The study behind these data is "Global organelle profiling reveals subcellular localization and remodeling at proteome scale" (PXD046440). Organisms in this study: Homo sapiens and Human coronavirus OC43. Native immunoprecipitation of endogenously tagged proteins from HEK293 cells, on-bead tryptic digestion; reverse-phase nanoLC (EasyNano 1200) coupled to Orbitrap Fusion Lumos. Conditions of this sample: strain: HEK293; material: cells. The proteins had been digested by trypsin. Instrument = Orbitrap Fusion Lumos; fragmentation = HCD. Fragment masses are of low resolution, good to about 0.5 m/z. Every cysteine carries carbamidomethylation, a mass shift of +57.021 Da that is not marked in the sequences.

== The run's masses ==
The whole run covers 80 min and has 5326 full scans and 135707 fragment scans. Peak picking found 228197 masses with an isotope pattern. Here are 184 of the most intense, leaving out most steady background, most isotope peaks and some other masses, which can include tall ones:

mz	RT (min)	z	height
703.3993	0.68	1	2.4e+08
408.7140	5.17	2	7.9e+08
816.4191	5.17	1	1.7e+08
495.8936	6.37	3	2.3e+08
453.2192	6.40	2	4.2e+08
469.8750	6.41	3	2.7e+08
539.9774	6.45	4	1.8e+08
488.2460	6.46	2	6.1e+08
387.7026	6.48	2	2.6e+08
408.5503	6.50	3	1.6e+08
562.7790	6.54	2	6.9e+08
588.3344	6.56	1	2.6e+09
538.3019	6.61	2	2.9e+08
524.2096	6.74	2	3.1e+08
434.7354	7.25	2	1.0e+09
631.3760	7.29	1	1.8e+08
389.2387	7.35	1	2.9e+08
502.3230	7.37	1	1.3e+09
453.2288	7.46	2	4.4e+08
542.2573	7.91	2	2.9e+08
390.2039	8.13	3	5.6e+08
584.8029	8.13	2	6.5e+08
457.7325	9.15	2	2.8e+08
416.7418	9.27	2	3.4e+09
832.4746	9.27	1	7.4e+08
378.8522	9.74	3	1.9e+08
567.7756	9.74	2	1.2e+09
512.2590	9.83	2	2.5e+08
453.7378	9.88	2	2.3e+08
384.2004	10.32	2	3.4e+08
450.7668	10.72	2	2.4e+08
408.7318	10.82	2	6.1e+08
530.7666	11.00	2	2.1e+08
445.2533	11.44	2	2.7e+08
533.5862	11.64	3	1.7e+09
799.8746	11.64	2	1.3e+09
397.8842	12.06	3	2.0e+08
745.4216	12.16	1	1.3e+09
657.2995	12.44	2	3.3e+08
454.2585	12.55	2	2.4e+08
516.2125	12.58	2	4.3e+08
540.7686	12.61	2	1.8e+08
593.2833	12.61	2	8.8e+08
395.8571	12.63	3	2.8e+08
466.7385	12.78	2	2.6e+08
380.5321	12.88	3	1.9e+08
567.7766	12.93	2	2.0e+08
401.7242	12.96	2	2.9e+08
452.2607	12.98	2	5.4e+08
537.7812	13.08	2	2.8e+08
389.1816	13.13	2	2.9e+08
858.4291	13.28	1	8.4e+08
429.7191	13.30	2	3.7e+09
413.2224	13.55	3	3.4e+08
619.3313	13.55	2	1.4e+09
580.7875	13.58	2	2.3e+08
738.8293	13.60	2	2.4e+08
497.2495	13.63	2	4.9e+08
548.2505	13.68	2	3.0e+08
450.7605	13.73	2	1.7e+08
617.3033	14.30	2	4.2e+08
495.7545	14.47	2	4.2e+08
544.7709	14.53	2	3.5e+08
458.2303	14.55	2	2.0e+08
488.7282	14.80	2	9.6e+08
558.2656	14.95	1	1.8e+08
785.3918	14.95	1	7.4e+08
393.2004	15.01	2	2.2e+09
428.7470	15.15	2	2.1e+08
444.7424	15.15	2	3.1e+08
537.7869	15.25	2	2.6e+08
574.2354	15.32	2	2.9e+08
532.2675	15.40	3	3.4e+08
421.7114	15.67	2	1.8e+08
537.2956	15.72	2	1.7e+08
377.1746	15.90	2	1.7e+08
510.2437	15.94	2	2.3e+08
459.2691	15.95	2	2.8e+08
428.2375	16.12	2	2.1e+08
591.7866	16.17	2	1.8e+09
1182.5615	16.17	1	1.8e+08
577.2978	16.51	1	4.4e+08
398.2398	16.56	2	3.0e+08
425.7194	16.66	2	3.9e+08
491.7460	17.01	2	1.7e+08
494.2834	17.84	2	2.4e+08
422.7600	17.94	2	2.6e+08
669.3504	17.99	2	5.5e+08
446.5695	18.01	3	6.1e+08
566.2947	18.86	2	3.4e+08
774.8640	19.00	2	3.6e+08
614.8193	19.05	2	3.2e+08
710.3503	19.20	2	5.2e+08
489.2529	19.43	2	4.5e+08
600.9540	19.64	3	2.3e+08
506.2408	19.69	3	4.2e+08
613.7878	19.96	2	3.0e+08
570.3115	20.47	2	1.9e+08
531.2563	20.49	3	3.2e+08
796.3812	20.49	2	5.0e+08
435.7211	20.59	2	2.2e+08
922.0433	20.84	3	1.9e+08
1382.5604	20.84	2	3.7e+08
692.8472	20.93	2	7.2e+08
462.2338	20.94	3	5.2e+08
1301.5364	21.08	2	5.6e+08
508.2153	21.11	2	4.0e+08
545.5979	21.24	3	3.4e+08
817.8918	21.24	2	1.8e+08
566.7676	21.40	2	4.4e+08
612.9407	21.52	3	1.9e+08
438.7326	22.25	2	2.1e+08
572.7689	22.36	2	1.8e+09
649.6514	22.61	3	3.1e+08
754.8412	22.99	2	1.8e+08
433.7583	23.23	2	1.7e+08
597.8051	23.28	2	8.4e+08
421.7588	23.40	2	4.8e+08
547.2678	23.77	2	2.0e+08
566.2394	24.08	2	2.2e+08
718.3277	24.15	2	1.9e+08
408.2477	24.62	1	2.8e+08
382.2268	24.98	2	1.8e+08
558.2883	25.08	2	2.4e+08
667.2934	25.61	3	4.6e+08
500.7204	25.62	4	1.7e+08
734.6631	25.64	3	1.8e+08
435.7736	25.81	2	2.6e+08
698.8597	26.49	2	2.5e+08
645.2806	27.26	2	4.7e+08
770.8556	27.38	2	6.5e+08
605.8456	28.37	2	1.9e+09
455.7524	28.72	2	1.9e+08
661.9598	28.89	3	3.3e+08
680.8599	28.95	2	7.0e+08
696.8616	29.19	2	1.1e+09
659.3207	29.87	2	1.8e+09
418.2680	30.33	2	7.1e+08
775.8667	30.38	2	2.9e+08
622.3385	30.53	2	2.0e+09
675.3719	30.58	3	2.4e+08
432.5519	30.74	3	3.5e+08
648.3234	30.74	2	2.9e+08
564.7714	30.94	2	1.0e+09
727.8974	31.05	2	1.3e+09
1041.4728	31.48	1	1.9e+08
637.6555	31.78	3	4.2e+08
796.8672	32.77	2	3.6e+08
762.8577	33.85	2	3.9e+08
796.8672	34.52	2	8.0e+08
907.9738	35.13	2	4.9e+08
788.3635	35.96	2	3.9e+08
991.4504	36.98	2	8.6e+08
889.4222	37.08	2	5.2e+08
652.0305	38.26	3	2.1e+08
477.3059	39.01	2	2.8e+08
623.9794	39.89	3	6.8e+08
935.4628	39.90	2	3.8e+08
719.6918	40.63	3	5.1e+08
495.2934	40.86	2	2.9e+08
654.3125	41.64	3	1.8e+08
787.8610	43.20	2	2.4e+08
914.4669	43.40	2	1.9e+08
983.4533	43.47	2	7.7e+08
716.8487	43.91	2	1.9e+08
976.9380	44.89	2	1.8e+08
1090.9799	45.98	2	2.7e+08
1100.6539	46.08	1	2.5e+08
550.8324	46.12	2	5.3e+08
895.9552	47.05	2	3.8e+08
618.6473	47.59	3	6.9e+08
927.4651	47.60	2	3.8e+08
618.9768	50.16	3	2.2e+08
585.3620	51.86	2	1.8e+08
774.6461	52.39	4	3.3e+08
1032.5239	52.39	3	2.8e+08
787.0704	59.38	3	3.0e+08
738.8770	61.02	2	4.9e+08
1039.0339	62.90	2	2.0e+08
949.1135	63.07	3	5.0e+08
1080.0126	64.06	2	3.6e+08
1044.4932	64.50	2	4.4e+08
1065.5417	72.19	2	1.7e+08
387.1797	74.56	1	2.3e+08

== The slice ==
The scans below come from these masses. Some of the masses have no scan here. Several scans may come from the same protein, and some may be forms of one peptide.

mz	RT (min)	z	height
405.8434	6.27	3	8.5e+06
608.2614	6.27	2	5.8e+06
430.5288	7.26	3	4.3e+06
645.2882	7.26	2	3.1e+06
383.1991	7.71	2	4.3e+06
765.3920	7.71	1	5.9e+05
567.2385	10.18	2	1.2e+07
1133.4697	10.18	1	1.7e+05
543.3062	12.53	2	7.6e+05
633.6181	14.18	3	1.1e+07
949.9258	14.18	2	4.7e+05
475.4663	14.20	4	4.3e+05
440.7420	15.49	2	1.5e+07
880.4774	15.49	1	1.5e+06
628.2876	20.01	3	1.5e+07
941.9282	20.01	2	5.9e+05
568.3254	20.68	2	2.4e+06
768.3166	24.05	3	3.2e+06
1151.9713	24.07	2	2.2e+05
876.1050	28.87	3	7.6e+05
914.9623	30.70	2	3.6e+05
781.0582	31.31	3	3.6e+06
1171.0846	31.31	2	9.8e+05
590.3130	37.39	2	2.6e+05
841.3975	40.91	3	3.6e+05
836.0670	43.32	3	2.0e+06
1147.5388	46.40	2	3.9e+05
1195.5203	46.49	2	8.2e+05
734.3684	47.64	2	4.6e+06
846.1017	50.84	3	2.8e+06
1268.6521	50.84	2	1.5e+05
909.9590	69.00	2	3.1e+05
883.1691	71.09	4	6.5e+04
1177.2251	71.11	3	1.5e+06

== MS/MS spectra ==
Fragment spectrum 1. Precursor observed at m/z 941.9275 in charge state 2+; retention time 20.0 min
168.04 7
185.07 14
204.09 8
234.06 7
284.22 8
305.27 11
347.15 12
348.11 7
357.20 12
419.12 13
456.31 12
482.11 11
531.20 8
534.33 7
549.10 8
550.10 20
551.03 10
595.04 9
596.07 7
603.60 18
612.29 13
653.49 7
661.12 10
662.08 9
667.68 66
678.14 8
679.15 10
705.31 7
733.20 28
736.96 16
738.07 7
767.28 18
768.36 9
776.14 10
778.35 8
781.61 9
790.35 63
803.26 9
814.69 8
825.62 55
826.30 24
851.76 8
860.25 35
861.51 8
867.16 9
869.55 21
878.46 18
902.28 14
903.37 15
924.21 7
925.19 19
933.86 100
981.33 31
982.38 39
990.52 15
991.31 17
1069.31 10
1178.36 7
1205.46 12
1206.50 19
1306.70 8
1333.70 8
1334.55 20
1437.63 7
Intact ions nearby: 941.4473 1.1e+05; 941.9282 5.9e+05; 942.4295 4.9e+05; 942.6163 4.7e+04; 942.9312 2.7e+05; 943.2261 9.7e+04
Sequence: RAETFGGFDSHQMNASK 0.99
Protein: A-kinase anchor protein 13 (AKAP13, Q12802)
Labelled peaks: p-NH3 2+ (933.86); b12 2+ (667.68); b15 2+ (825.62); b9 (981.33); y5 (550.10); y8 (902.28); y4 (419.12); b11 (1205.46); b3 (357.20); y3 (305.27); y6-NH3 (661.12); b12 (1333.70); y6 (678.14); y2 (234.06)

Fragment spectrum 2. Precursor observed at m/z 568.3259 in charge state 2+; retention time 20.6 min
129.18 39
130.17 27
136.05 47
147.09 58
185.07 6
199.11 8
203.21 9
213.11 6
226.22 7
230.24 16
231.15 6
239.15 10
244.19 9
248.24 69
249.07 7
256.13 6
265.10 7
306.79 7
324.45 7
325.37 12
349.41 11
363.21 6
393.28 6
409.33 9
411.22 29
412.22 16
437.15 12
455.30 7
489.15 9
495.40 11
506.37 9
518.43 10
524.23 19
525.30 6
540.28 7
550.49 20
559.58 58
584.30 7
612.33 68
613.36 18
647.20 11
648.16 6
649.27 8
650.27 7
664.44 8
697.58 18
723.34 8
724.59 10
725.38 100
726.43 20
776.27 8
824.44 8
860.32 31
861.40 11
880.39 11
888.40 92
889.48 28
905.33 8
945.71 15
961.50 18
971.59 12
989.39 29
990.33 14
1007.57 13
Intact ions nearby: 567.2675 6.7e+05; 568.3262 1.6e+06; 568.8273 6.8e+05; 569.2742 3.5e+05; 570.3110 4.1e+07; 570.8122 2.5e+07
Sequence: VRLNEIYTK 0.99
Protein: A-kinase anchor protein 13 (AKAP13, Q12802)
Labelled peaks: b6 (725.38); b7 (888.40); y2 (248.24); b5 (612.33); p-H2O 2+ (559.58); y1 (147.09); imm. Y (136.05); y3 (411.22); b8 (989.39); b7 13C (889.48); b6 13C (726.43); y4 (524.23); b5 13C (613.36); a8 (961.50); b8 13C (990.33); b8-H2O (971.59); b8 2+ (495.40); y7 (880.39); b2-NH3 (239.15); a5 (584.30); a4 (455.30); b5 2+ (306.79); b2 (256.13); b6 2+ (363.21); y3-H2O (393.28); y4 13C (525.30)

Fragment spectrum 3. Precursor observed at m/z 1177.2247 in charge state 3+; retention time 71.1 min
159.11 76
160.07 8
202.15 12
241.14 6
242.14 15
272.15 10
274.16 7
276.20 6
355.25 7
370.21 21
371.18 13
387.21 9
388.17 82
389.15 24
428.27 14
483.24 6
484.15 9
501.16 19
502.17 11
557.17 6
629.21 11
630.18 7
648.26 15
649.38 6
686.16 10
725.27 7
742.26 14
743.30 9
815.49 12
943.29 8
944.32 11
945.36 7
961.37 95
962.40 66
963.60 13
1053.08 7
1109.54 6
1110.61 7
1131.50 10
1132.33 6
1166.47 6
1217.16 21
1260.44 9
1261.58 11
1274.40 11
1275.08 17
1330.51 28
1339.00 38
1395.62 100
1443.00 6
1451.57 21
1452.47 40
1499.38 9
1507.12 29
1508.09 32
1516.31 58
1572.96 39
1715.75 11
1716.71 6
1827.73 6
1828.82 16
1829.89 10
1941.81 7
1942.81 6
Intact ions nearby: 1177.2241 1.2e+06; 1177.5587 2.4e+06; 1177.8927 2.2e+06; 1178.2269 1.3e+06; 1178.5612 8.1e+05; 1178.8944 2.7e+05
Sequence: NSWIQIIQDTINTLNRDEDEGIPSENEEEK 0.99
Protein: A-kinase anchor protein 13 (AKAP13, Q12802)
Labelled peaks: y8 (961.37); b3 (388.17); imm. W (159.11); y8 13C (962.40); b3 13C (389.15); b3-H2O (370.21); y25 2+ (1451.57); b4 (501.16); y5 (648.26); b7 2+ (428.27); b6 (742.26); b2 (202.15); b5 (629.21); y8-NH3 (944.32); y22 2+ (1274.40); y10 (1131.50); y3-H2O (387.21); y11 (1260.44); b4-NH3 (484.15); b6 13C (743.30); y8-H2O (943.29); b6-NH3 (725.27); b4-H2O (483.24); y19 2+ (1109.54); y10 13C (1132.33); y2 (276.20); y20 2+ (1166.47); y5 13C (649.38)

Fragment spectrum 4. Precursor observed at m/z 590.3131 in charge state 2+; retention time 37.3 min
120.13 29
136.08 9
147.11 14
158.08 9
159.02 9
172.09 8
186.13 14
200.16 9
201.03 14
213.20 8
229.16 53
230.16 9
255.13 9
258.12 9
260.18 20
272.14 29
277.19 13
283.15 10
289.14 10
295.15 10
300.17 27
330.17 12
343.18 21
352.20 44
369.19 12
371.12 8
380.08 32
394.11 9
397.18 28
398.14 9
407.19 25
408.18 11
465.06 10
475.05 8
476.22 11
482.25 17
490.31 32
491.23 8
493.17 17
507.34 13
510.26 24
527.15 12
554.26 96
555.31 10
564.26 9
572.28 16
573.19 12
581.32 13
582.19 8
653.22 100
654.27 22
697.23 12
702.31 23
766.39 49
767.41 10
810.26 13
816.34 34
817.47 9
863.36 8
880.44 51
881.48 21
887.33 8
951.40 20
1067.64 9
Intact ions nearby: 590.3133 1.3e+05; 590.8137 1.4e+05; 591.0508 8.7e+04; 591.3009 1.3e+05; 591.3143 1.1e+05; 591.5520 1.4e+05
Sequence: GGNANLVFM[Oxidation]LK 0.99
Protein: A-kinase anchor protein 13 (AKAP13, Q12802)
Labelled peaks: y5 (653.22); y4 (554.26); b3 (229.16); y7 (880.44); y6 (766.39); imm. F (120.13); a4 (272.14); b5-NH3 (397.18); b4 (300.17); y3 (407.19); b6-NH3 (510.26); y5 13C (654.27); y7 13C (881.48); y8 (951.40); y2 (260.18); a3 (201.03); y1 (147.11); p-H2O 2+ (581.32); b6 (527.15); y8 2+ (476.22); y6 13C (767.41); b4-NH3 (283.15); y4 13C (555.31); b5-NH3 13C (398.14); y7-NH3 (863.36)

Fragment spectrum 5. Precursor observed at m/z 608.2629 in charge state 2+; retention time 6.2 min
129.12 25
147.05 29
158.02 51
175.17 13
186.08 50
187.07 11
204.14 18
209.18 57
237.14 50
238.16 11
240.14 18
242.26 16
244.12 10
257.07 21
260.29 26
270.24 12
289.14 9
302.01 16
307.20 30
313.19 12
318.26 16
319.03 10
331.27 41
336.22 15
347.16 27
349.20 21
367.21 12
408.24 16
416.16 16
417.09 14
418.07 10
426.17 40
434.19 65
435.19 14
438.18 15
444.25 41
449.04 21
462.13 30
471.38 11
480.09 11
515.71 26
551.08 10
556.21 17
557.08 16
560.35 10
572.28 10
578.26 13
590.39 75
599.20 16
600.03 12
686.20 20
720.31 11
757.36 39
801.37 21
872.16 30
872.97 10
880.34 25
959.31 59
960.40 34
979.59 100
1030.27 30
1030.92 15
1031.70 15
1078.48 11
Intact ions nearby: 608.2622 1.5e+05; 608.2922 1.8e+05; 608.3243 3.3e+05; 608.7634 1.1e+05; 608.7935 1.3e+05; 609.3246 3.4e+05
Sequence: NAASDAEMNHR 0.98
Protein: A-kinase anchor protein 13 (AKAP13, Q12802)
Labelled peaks: y8 (959.31); a2 (158.02); b2 (186.08); y3 (426.17); y6 (757.36); y8 13C (960.40); y7 (872.16); y9 (1030.27); y9 2+ (515.71); b3 (257.07); y5 (686.20); b3-NH3 (240.14); y3-H2O (408.24); p-H2O 2+ (599.20); y1 (175.17); y8 2+ (480.09); y7 13C (872.97)

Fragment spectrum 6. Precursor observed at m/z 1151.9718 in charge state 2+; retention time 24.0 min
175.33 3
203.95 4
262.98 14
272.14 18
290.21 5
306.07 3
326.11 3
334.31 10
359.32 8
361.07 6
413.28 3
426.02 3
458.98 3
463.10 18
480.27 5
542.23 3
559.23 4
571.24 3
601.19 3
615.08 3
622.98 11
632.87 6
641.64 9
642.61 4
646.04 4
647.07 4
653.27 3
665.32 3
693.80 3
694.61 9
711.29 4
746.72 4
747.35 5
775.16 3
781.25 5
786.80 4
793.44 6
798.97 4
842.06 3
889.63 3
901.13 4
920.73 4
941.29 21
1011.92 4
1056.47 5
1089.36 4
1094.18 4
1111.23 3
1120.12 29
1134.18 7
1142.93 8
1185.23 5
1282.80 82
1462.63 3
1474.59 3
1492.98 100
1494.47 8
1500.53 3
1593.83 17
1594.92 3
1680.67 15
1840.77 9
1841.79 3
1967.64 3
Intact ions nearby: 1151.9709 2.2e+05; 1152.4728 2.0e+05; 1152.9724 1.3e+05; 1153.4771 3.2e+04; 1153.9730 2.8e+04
Sequence: DM[Oxidation]AECSTPLPEDCSPTHSPR 0.99
Protein: A-kinase anchor protein 13 (AKAP13, Q12802)
Labelled peaks: y13 (1492.98); y11 (1282.80); y8 (941.29); b4 (463.10); y2 (272.14); y14 (1593.83); y15 (1680.67); b2 (262.98); b5 (622.98); b3 (334.31); y6 (694.61); y16 (1840.77); y11 2+ (641.64); a13 (1494.47); p-H2O 2+ (1142.93); y3 (359.32); y7 (781.25); y9 (1056.47); a3 (306.07); y13-H2O (1474.59); y14 13C (1594.92); y1 (175.33); y16 13C (1841.79)

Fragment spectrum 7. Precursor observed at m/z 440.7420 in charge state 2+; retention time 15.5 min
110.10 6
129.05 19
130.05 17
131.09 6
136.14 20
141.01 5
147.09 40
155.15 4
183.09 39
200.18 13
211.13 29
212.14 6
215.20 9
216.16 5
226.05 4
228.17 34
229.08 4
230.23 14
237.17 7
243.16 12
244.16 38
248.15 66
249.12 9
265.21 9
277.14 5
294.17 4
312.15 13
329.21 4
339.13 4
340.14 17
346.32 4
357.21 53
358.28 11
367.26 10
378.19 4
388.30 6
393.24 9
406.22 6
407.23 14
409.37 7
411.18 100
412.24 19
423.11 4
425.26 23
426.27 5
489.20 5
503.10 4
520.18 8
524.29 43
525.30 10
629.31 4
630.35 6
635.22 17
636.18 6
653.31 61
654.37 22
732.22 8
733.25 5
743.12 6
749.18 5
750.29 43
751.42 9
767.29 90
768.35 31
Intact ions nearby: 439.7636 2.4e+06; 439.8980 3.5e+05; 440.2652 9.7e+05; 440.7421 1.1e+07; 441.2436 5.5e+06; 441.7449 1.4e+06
Against scan 2, the neutral mass is about 255.17 Da lighter. Shared peaks include that scan's y1, y2, y3 and y4. Shifted by that mass: scan 2's b5 to 357.21 (b3 here).
Sequence: LNEIYTK 0.99
Protein: A-kinase anchor protein 13 (AKAP13, Q12802)
Labelled peaks: y3 (411.18); y6 (767.29); y2 (248.15); y5 (653.31); b3 (357.21); y4 (524.29); y1 (147.09); b2 (228.17); y6 13C (768.35); b2-NH3 (211.13); y5 13C (654.37); imm. Y (136.14); y1-H2O (129.05); y3 13C (412.24); b3-NH3 (340.14); y2-H2O (230.23); a2 (200.18); b3 13C (358.28); y4 13C (525.30); y3-H2O (393.24); a3 (329.21); b3-H2O (339.13)

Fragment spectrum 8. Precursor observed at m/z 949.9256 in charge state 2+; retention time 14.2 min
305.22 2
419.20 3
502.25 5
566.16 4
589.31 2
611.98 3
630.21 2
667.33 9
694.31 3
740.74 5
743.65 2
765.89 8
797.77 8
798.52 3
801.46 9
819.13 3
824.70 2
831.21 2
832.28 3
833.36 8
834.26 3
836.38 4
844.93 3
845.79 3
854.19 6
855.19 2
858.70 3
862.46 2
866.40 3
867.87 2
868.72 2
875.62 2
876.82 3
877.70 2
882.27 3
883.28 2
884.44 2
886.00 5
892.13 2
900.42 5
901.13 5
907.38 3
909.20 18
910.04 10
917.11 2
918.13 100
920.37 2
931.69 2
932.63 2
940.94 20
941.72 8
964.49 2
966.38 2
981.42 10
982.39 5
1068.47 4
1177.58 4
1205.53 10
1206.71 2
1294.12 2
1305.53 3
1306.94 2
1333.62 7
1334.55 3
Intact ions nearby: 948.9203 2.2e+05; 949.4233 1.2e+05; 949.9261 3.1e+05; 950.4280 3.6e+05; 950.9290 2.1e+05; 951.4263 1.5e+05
Against scan 1, this peptide measures about 16.00 Da heavier. Recurring here: that scan's b9, b11, b12, b12 2+, y3 and y4. Moved by the same mass: scan 1's y5 to 566.16, y6 to 694.31.
Sequence: RAETFGGFDSHQM[Oxidation]NASK 0.99
Protein: A-kinase anchor protein 13 (AKAP13, Q12802)
Labelled peaks: p-H2O 2+ (940.94); b9 (981.42); b11 (1205.53); b12 2+ (667.33); b14 2+ (797.77); b12 (1333.62); y8-H2O (900.42); b9 13C (982.39); y15 2+ (836.38); b10 (1068.47); y5 (566.16); y6 (694.31); y4 (419.20); b12 13C (1334.55); b8 (866.40); y3 (305.22); b11 13C (1206.71)

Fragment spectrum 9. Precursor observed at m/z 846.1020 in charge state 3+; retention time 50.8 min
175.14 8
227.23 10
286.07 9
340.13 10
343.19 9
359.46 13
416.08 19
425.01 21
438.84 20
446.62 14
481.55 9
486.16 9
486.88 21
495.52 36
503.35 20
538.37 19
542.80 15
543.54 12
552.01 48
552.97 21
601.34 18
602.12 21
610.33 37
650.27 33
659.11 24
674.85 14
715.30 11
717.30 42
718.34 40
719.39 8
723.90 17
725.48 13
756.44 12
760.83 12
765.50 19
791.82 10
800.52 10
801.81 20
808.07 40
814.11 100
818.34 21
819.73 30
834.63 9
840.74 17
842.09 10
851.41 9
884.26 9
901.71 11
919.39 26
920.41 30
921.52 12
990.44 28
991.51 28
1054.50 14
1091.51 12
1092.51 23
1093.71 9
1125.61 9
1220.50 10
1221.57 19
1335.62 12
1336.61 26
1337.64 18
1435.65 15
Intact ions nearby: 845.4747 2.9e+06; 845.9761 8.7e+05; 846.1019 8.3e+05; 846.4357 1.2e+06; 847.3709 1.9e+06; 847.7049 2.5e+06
Sequence: ERPRS[Phospho]AVLLVDETATTPIFANR 0.90
Protein: A-kinase anchor protein 13 (AKAP13, Q12802)
Labelled peaks: b9 2+ (552.01); y6 (717.30); b11-H3PO4 2+ or y11 2+ (610.33); b8 2+ or y9 2+ (495.52); b11-H2O 2+ or b11-NH3 2+ (650.27); y9 (990.44); y8 (919.39); b11 2+ or y12-H2O 2+ (659.11); y7 (818.34); b7 2+ (438.84); y10 (1091.51); y12 (1335.62); b6-H3PO4 2+ (340.13); y11 (1220.50); b2 (286.07); y1 (175.14)

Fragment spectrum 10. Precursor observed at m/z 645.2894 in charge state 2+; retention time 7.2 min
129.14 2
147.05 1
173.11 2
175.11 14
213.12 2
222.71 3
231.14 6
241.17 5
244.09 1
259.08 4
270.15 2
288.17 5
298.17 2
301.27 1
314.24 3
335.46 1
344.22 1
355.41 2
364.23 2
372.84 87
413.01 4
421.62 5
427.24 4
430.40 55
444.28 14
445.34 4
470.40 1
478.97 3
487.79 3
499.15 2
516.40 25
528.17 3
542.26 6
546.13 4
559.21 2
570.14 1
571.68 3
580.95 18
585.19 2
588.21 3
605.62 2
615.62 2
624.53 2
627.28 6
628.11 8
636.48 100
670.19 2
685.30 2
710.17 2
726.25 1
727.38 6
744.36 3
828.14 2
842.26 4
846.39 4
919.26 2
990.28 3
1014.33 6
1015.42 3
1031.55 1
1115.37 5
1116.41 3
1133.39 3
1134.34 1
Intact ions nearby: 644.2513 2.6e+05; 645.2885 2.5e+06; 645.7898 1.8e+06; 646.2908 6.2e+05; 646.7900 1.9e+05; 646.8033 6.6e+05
Sequence: EEGDDGQDLRR 0.99
Protein: A-kinase anchor protein 13 (AKAP13, Q12802)
Labelled peaks: p-H2O 2+ (636.48); y6 2+ (372.84); y7 2+ (430.40); y9 2+ (516.40); y10 2+ (580.95); y3 (444.28); y1 (175.11); a2 (231.14); y4-NH3 (542.26); y6-NH3 (727.38); b2-H2O (241.17); a3 (288.17); b10 (1115.37); b8 (846.39); y3 13C (445.34); b2 (259.08); y3-NH3 (427.24); b5 (546.13); y6 (744.36); y2-NH3 (314.24); y8 2+ (487.79); b10 13C (1116.41); b5-H2O (528.17); y4 (559.21); b3-H2O (298.17); b6-H2O (585.19)

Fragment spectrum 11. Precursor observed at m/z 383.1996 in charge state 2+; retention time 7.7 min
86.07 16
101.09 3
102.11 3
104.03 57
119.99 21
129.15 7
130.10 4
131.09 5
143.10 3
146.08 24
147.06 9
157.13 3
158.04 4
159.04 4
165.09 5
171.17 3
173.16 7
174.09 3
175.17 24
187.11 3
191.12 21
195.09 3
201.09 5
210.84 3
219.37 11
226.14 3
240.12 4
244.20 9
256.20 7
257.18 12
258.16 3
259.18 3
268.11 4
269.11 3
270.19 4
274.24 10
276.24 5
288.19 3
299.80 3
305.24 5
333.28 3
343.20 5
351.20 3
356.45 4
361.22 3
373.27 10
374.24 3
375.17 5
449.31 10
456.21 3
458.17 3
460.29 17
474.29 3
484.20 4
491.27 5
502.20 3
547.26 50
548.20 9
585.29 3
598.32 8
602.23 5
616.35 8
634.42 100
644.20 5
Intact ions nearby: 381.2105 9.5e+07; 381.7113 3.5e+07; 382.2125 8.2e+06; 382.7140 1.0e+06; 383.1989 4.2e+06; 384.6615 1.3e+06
Sequence: MSSSVVR 0.99
Protein: A-kinase anchor protein 13 (AKAP13, Q12802)
Labelled peaks: y6 (634.42); y5 (547.26); y1 (175.17); a2 (191.12); y4 (460.29); y2-NH3 (257.18); y3 (373.27); y2 (274.24); y5 13C (548.20); y6-H2O (616.35); y2-H2O (256.20); b2-H2O (201.09); b4-H2O (375.17); y1-H2O (157.13); b3-H2O (288.19); b5-H2O (474.29)

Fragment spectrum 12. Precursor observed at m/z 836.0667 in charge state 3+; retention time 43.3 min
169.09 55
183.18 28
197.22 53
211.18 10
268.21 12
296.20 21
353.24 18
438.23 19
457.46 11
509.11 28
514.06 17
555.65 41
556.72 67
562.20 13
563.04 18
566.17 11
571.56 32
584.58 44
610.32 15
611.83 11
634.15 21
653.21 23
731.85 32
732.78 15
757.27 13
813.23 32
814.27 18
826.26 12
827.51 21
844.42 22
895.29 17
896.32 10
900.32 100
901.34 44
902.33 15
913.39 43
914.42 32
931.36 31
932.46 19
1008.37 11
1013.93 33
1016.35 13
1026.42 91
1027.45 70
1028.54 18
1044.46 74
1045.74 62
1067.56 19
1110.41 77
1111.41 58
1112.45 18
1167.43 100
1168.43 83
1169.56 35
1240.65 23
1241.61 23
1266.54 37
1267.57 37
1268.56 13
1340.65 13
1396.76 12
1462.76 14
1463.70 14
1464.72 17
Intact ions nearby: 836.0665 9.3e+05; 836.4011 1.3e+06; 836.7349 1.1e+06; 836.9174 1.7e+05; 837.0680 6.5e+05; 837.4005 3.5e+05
Sequence: TVNGHTFSSIPVVGPISCSQCMK 0.99
Protein: A-kinase anchor protein 13 (AKAP13, Q12802)
Labelled peaks: y7 (900.32); y10 (1167.43); y10 13C (1168.43); y9 (1110.41); b10 (1044.46); y9 13C (1111.41); y7 13C (901.34); b9-H2O (913.39); y9 2+ (555.65); y11 (1266.54); y11 13C (1267.57); y6 (813.23); b9-H2O 13C (914.42); b11 2+ (571.56); y13 2+ (731.85); b9 (931.36); b5 (509.11); y5 (653.21); b12 (1240.65); b8 (844.42); y11 2+ (634.15); b9 13C (932.46); y3 (438.23); y6 13C (814.27); b6 (610.32); y13 13C (1463.70); y13 (1462.76); b7 (757.27); b11-H2O 2+ (562.20); b8-H2O (826.26); b14 (1396.76); y4 (566.17); b12-H2O 2+ (611.83)

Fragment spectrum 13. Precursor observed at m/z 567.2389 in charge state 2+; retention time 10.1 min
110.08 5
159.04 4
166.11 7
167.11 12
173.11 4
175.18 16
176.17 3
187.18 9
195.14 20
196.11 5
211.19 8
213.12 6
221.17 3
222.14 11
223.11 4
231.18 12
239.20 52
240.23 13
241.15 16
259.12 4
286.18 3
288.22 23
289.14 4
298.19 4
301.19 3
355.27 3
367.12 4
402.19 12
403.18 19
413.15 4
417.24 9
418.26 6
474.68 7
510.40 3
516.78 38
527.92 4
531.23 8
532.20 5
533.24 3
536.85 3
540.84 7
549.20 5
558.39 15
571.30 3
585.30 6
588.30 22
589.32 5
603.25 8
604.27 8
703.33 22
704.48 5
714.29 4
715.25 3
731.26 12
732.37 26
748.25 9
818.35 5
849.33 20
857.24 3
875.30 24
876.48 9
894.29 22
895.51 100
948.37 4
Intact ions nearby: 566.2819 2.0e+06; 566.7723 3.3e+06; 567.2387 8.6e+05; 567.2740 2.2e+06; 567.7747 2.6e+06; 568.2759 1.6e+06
Relative to scan 10, this peptide measures about 156.10 Da lighter. The peaks in common include scan 10's b2 and y1. Shifted by that mass: that scan's y3 to 288.22 (y2 here), y4 to 403.18 (y3 here), y6 to 588.30 (y5 here).
Sequence: EEGDDGQDLR 0.99
Protein: A-kinase anchor protein 13 (AKAP13, Q12802)
Labelled peaks: y8 (875.30); y2 (288.22); y6 (703.33); y5 (588.30); y3 (403.18); b2-H2O (241.15); y1 (175.18); p-H2O 2+ (558.39); b7 (731.26); a2 (231.18); y8 13C (876.48); b6 (603.25); y4 (531.23); b6-H2O (585.30); y6 13C (704.48); y5 13C (589.32); y7 (818.35); b2 (259.12); b4-H2O (413.15); b3-H2O (298.19); b7-NH3 (714.29); y5-NH3 (571.30)

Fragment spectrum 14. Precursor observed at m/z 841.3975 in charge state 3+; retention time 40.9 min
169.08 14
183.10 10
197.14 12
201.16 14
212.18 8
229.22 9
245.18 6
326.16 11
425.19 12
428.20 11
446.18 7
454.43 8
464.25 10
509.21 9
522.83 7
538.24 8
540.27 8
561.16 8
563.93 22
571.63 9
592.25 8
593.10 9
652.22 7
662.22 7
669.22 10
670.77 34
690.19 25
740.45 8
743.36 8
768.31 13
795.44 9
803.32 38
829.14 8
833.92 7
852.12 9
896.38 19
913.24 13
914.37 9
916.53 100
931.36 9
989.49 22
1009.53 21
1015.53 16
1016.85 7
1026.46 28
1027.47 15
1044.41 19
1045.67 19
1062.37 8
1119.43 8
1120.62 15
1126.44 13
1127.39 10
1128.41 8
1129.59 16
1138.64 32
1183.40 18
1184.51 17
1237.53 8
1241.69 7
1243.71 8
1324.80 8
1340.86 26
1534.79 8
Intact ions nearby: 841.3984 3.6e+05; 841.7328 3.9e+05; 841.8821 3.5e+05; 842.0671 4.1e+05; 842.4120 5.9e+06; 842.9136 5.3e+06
Against scan 12, the neutral mass is about 15.99 Da heavier. The peaks in common include that scan's b5, b9, b10 and b11 2+. Shifted by that mass, divided by the ion's charge: that scan's y5 to 669.22, y6 to 829.14, y7 to 916.53, y9 to 1126.44, y9 2+ to 563.93.
Sequence: TVNGHTFSSIPVVGPISCSQCM[Oxidation]K 0.99
Protein: A-kinase anchor protein 13 (AKAP13, Q12802)
Labelled peaks: y7 (916.53); b13 2+ (670.77); y9 2+ (563.93); b10 (1044.41); y10 (1183.40); y10 13C (1184.51); b2 (201.16); y9 (1126.44); y9 13C (1127.39); y5 (669.22); b2-H2O (183.10); b11 2+ (571.63); b5 (509.21); b9 (931.36); b6-H2O or y10 2+ (592.25); y6 (829.14); b10 2+ (522.83); y5-NH3 (652.22)

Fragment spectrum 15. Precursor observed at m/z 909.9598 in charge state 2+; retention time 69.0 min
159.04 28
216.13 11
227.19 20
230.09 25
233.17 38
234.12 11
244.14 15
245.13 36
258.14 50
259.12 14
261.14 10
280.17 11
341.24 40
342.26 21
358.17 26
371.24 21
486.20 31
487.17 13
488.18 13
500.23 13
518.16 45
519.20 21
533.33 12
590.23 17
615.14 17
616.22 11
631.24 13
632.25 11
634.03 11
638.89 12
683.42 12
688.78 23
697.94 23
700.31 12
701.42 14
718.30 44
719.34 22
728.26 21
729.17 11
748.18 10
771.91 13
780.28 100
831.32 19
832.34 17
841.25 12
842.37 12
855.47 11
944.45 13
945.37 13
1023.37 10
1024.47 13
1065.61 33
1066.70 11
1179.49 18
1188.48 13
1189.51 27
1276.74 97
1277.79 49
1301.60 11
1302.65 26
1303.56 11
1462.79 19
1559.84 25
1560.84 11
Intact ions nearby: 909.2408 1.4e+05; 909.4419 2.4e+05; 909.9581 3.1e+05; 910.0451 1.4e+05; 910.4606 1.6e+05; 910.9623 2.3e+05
Sequence: LFPCLDELISIHSQF 0.99
Protein: A-kinase anchor protein 13 (AKAP13, Q12802)
Labelled peaks: y13 2+ (780.28); y4 or b4 (518.16); y6 (718.30); a2 (233.17); b3 (358.17); y6 13C (719.34); b6-H2O (728.26); y7 (831.32); y8 (944.45); b4-H2O or y4-H2O (500.23); y10 or b10 (1188.48); y5 or b5 (631.24); y6-H2O (700.31); b6-H2O 13C (729.17); y11 or b11 (1301.60); b2 (261.14)

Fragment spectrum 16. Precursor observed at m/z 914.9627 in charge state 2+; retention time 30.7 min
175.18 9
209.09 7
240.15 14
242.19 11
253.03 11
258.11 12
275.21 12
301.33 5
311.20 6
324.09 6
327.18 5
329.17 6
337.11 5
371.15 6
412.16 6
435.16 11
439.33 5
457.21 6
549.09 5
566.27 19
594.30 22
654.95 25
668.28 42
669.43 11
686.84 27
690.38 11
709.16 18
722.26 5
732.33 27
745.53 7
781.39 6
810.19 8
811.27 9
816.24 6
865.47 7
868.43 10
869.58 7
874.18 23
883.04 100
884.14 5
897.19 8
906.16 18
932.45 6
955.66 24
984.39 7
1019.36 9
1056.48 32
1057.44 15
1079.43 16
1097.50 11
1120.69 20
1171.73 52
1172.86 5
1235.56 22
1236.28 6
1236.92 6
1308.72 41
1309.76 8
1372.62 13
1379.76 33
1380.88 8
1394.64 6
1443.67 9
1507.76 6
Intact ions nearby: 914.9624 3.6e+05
Sequence: GSLQAHDTSSLPTVIM[Oxidation]R 0.99
Protein: A-kinase anchor protein 13 (AKAP13, Q12802)
Labelled peaks: y6 (732.33); y12 2+ (686.84); b6 (594.30); y11 (1235.56); y10 (1120.69); a6 (566.27); b7 (709.16); p-H2O 2+ (906.16); b11-H2O (1079.43); b3-H2O (240.15); y12 (1372.62); b3 (258.11); b11 (1097.50); y3 (435.16); y1 (175.18); y13 (1443.67); b8 (810.19); b10 (984.39); b5 (457.21); y8 (932.45); b15 (1507.76); b14 (1394.64); b5-H2O (439.33); y13 2+ (722.26)

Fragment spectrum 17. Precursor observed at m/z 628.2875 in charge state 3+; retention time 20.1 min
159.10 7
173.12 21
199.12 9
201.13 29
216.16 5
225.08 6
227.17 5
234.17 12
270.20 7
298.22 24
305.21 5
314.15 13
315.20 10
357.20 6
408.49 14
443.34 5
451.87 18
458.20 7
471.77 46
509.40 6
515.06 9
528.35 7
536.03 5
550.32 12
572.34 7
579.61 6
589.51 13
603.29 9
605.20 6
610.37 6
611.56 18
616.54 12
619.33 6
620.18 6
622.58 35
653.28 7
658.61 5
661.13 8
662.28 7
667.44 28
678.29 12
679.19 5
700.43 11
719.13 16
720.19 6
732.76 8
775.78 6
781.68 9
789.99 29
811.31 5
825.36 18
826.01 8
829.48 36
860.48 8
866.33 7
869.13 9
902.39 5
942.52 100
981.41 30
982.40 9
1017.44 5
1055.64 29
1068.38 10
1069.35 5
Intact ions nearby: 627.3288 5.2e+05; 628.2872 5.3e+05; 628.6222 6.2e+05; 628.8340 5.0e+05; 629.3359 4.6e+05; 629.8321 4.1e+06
The same neutral mass as scan 1, at another charge and at about the same time. Recurring here: that scan's b9, b12 2+, b15 2+, y2, y3, y5, y6 and y8.
Sequence: RAETFGGFDSHQMNASK 0.99
Protein: A-kinase anchor protein 13 (AKAP13, Q12802)
Labelled peaks: p-H2O 3+ (622.58); b9 (981.41); b14 2+ (789.99); b12 2+ (667.44); y11 2+ (611.56); y8 2+ (451.87); b15 2+ (825.36); b7 (719.13); y2 (234.17); y6 (678.29); y5 (550.32); b10 (1068.38); b9 13C (982.40); b16 2+ (869.13); b11 2+ (603.29); b13 2+ (732.76); b8 (866.33); b4 (458.20); b3 (357.20); y9 2+ (509.40); b5 (605.20); b7 13C (720.19); y8 (902.39); y2-H2O (216.16); y6 13C (679.19); y9 (1017.44); y3 (305.21); b10 13C (1069.35)

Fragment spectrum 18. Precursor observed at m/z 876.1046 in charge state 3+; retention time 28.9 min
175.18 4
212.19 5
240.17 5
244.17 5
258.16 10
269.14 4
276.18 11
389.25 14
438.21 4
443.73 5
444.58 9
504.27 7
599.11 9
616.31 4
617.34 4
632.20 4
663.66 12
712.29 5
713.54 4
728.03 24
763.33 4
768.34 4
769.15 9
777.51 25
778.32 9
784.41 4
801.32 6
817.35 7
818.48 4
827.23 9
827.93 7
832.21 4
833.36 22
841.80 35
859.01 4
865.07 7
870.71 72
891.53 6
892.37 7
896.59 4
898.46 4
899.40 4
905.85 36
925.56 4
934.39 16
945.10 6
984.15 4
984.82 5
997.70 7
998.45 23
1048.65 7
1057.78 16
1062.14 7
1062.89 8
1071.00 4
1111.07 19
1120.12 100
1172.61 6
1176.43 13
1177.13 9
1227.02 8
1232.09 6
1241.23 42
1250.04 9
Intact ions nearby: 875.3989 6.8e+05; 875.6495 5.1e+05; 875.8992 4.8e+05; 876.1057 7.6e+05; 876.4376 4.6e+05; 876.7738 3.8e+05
Sequence: EREALLAQREEEVQQGQQDLEK 0.99
Protein: A-kinase anchor protein 13 (AKAP13, Q12802)
Labelled peaks: b15 2+ (905.85); b14 2+ (841.80); b13 2+ (777.51); b12 2+ (728.03); b17 2+ (998.45); y21 3+ (833.36); b16 2+ (934.39); y3 (389.25); b20 2+ (1176.43); b11 2+ (663.66); y2 (276.18); a2 or y2-H2O (258.16); b10 2+ or b5 (599.11); y4 (504.27); y7 (817.35); y10 (1172.61); b6 (712.29); y5 (632.20); y7 13C (818.48); b2-NH3 (269.14); y18 2+ (1071.00)

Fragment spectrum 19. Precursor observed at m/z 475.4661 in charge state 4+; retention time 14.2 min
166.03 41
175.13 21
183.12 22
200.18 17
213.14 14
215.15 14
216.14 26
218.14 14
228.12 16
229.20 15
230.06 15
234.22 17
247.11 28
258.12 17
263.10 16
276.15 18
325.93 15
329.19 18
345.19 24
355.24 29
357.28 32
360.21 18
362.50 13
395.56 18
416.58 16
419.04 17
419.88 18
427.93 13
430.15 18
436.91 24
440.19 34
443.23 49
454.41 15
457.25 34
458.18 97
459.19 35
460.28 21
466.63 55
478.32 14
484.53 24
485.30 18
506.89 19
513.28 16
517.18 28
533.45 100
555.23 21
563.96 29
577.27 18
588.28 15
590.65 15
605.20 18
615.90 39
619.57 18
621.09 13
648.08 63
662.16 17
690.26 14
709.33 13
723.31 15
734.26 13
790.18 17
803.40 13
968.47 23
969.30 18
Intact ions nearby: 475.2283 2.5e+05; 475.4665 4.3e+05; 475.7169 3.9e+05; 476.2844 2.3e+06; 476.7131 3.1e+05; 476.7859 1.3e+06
Against scan 17, this peptide measures about 15.99 Da heavier. Shared peaks include scan 17's b3, b4, b5 and y2. Shifted by that mass, divided by the ion's charge: scan 17's y9 2+ to 517.18, y11 2+ to 619.57.
Sequence: RAETFGGFDSHQM[Oxidation]NASK 0.99
Protein: A-kinase anchor protein 13 (AKAP13, Q12802)
Labelled peaks: b4 (458.18); y12 2+ (648.08); b4 13C (459.19); b4-H2O (440.19); b3 (357.28); y9 2+ (517.18); y2-H2O (216.14); y11 2+ (619.57); a3 (329.19); b5 (605.20); b7 2+ (360.21); b6 (662.16); y4 (419.04); a2 (200.18); y2 (234.22); b2 (228.12); b5-NH3 (588.28)

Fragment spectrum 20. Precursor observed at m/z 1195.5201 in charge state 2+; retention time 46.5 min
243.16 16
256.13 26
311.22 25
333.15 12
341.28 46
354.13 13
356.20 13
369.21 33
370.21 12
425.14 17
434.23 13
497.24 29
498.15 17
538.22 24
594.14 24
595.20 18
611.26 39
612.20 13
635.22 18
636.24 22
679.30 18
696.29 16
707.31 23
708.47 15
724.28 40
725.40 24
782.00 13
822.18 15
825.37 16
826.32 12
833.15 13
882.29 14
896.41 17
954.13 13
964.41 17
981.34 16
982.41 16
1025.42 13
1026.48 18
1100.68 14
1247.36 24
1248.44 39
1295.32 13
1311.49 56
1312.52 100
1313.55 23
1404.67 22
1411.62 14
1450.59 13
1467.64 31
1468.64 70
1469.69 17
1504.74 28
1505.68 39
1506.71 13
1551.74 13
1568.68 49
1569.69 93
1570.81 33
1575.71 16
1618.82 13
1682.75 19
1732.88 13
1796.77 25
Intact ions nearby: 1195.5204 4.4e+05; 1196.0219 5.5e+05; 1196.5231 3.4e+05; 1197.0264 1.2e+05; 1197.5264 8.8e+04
Sequence: S[Phospho]VSIQNITGVGNDENM[Oxidation]SNTWK 0.70 / SVS[Phospho]IQNITGVGNDENM[Oxidation]SNTWK 0.30
Positional isomers that this scan does not fully resolve.
Protein: A-kinase anchor protein 13 (AKAP13, Q12802)
Labelled peaks for the first candidate: y11 (1311.49); y14 (1568.68); b7-H3PO4 (724.28); b6-H3PO4 (611.26); b4-H3PO4 (369.21); y13 (1467.64); b5-H3PO4 (497.24); b3-H3PO4 (256.13); b7-H3PO4 13C (725.40); y5 (635.22); y7 (896.41); b8-H3PO4 (825.37); b7 (822.18); b9-H3PO4 (882.29); b6-H3PO4 13C (612.20); y8 (1025.42); y3 (434.23); y13-NH3 (1450.59); b3 (354.13); y14-NH3 (1551.74); y2 (333.15); b4-H3PO4 13C (370.21)

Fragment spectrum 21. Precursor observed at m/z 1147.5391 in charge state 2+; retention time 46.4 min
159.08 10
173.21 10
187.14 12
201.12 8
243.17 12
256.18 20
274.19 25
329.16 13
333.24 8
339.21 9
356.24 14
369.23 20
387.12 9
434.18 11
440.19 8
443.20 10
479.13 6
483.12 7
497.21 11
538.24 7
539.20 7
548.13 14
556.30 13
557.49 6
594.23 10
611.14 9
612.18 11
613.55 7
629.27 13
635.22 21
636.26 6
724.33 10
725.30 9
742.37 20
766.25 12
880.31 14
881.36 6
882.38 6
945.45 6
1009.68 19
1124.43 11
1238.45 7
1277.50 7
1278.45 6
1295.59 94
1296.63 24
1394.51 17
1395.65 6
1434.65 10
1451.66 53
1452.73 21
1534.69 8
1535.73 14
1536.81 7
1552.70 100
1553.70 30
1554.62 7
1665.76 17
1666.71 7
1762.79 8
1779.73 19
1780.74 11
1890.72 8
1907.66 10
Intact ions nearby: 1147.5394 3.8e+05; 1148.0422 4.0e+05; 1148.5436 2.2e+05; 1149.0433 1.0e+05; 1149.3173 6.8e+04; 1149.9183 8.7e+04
Sequence: SVSIQNITGVGNDENMSNTWK 0.99
Protein: A-kinase anchor protein 13 (AKAP13, Q12802)
Labelled peaks: y14 (1552.70); y11 (1295.59); y13 (1451.66); y14 13C (1553.70); b3 (274.19); y11 13C (1296.63); y5 (635.22); y13 13C (1452.73); b7 (742.37); b4-H2O (369.23); b3-H2O (256.18); y8 (1009.68); y16 (1779.73); y12 (1394.51); y15 (1665.76); y7 (880.31); y14-NH3 (1535.73); y4 (548.13); b6 (629.27); y6 (766.25); b2 (187.14); b5-H2O (497.21); b6-NH3 (612.18); y16 13C (1780.74); y3 (434.18); y9 (1124.43); y17 (1907.66); y13-NH3 (1434.65); b7-H2O (724.33); b6-H2O (611.14); b4 (387.12); y14-H2O (1534.69); y17-NH3 (1890.72); y2 (333.24); y16-NH3 (1762.79); y10 (1238.45); y11-H2O (1277.50); y14-NH3 13C (1536.81); y15 13C (1666.71); y12 13C (1395.65); y5 13C (636.26); b9-H2O (882.38); y17-H2O 2+ (945.45); y7 13C (881.36)

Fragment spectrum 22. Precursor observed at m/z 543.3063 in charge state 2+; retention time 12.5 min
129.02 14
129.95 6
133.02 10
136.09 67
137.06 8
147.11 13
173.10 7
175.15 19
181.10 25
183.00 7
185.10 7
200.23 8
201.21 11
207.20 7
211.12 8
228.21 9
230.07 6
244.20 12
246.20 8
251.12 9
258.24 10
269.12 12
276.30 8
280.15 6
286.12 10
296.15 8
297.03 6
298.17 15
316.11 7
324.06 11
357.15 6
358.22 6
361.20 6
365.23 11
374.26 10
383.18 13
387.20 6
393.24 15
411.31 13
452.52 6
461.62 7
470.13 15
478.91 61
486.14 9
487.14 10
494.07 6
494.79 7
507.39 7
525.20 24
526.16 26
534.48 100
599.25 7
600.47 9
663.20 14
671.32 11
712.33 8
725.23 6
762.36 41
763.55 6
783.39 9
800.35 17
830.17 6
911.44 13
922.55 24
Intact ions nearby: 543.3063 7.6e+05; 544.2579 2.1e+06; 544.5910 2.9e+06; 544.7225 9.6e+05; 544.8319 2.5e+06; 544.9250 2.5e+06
Sequence: EREALLAQR 0.99
Protein: A-kinase anchor protein 13 (AKAP13, Q12802)
Labelled peaks: p-H2O 2+ (534.48); y8 2+ (478.91); y1 (175.15); y7 (800.35); b8 (911.44); y4 2+ (244.20); b2-NH3 (269.12); y6 (671.32); y3 (374.26); y4 (487.14); a2 (258.24); b2 (286.12); b4 (486.14); b7 (783.39); y5 (600.47); b6 (712.33); b5 (599.25); y3-NH3 (357.15); a3 (387.20)

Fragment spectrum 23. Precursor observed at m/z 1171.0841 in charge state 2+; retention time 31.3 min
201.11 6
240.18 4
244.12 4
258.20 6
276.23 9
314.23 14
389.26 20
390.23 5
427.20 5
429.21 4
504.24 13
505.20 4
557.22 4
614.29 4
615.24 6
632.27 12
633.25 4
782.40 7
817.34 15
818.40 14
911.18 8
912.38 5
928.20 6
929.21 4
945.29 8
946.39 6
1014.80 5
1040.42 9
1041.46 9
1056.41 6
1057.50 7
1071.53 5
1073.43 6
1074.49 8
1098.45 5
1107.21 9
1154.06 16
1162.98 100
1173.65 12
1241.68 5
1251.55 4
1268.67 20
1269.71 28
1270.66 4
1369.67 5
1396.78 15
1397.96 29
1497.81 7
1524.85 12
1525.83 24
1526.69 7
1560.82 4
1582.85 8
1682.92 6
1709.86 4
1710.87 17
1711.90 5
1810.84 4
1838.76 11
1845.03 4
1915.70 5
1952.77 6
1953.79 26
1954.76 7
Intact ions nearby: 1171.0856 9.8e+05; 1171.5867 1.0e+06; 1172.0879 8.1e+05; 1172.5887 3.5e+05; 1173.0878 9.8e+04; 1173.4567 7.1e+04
Against scan 18, this peptide measures about 285.14 Da lighter. Shared peaks include scan 18's y2, y3, y4, y5 and y7. Shifted by that mass: that scan's b6 to 427.20 (b4 here).
Sequence: EALLAQREEEVQQGQQDLEK 0.99
Protein: A-kinase anchor protein 13 (AKAP13, Q12802)
Labelled peaks: p-NH3 2+ (1162.98); b11 (1268.67); y3 (389.26); b12 (1396.78); y7 (817.34); b3 (314.23); y4 (504.24); y5 (632.27); b13 (1524.85); y2 (276.23); b9 (1040.42); y8 (945.29); b7 (782.40); y2-H2O (258.20); b2 (201.11); y9-NH3 (1056.41); y5-NH3 (615.24); b17 (1952.77); y9 (1073.43); y17 2+ (1014.80); b4 (427.20); y3 13C (390.23); b15 (1709.86); b11-NH3 (1251.55); y4 13C (505.20); y5-H2O (614.29); y5 13C (633.25)

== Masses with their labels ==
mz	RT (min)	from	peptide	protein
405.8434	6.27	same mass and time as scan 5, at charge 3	NAASDAEMNHR	AKAP13
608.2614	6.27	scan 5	NAASDAEMNHR	AKAP13
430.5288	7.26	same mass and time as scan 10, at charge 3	EEGDDGQDLRR	AKAP13
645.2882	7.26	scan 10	EEGDDGQDLRR	AKAP13
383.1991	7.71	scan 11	MSSSVVR	AKAP13
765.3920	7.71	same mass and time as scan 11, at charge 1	MSSSVVR	AKAP13
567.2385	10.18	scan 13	EEGDDGQDLR	AKAP13
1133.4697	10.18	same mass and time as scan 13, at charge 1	EEGDDGQDLR	AKAP13
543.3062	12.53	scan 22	EREALLAQR	AKAP13
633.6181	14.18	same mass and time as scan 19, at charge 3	RAETFGGFDSHQM[Oxidation]NASK	AKAP13
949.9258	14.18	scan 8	RAETFGGFDSHQM[Oxidation]NASK	AKAP13
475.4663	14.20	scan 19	RAETFGGFDSHQM[Oxidation]NASK	AKAP13
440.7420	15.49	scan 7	LNEIYTK	AKAP13
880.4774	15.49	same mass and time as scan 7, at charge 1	LNEIYTK	AKAP13
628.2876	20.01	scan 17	RAETFGGFDSHQMNASK	AKAP13
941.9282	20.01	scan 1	RAETFGGFDSHQMNASK	AKAP13
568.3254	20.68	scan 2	VRLNEIYTK	AKAP13
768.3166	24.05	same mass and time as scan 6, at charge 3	DM[Oxidation]AECSTPLPEDCSPTHSPR	AKAP13
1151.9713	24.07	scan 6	DM[Oxidation]AECSTPLPEDCSPTHSPR	AKAP13
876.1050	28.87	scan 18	EREALLAQREEEVQQGQQDLEK	AKAP13
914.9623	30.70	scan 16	GSLQAHDTSSLPTVIM[Oxidation]R	AKAP13
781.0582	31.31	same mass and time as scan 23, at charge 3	EALLAQREEEVQQGQQDLEK	AKAP13
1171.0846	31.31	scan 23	EALLAQREEEVQQGQQDLEK	AKAP13
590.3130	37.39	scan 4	GGNANLVFM[Oxidation]LK	AKAP13
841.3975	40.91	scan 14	TVNGHTFSSIPVVGPISCSQCM[Oxidation]K	AKAP13
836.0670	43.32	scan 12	TVNGHTFSSIPVVGPISCSQCMK	AKAP13
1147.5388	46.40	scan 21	SVSIQNITGVGNDENMSNTWK	AKAP13
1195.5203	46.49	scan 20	S[Phospho]VSIQNITGVGNDENM[Oxidation]SNTWK (site uncertain)	AKAP13
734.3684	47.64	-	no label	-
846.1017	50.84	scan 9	ERPRS[Phospho]AVLLVDETATTPIFANR	AKAP13
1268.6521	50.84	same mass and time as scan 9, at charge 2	ERPRS[Phospho]AVLLVDETATTPIFANR	AKAP13
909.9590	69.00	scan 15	LFPCLDELISIHSQF	AKAP13
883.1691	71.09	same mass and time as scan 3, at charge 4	NSWIQIIQDTINTLNRDEDEGIPSENEEEK	AKAP13
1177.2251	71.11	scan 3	NSWIQIIQDTINTLNRDEDEGIPSENEEEK	AKAP13

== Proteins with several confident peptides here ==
- Scans 1, 2, 3, 4, 5, 6, 7, 8, 9, 10, 11, 12, 13, 14, 15, 16, 17, 18, 19, 20, 21, 22 and 23: 18 peptides of A-kinase anchor protein 13 (AKAP13, Q12802). These scans cover residues 1571-1581, 1788-1810, 1848-1864, 1872-1893, 1904-1924, 2038-2052, 2129-2135, 2199-2207, 2322-2351, 2385-2404, 2464-2480, 2485-2495, 2505-2515 and 2614-2635 of its 2813 residues.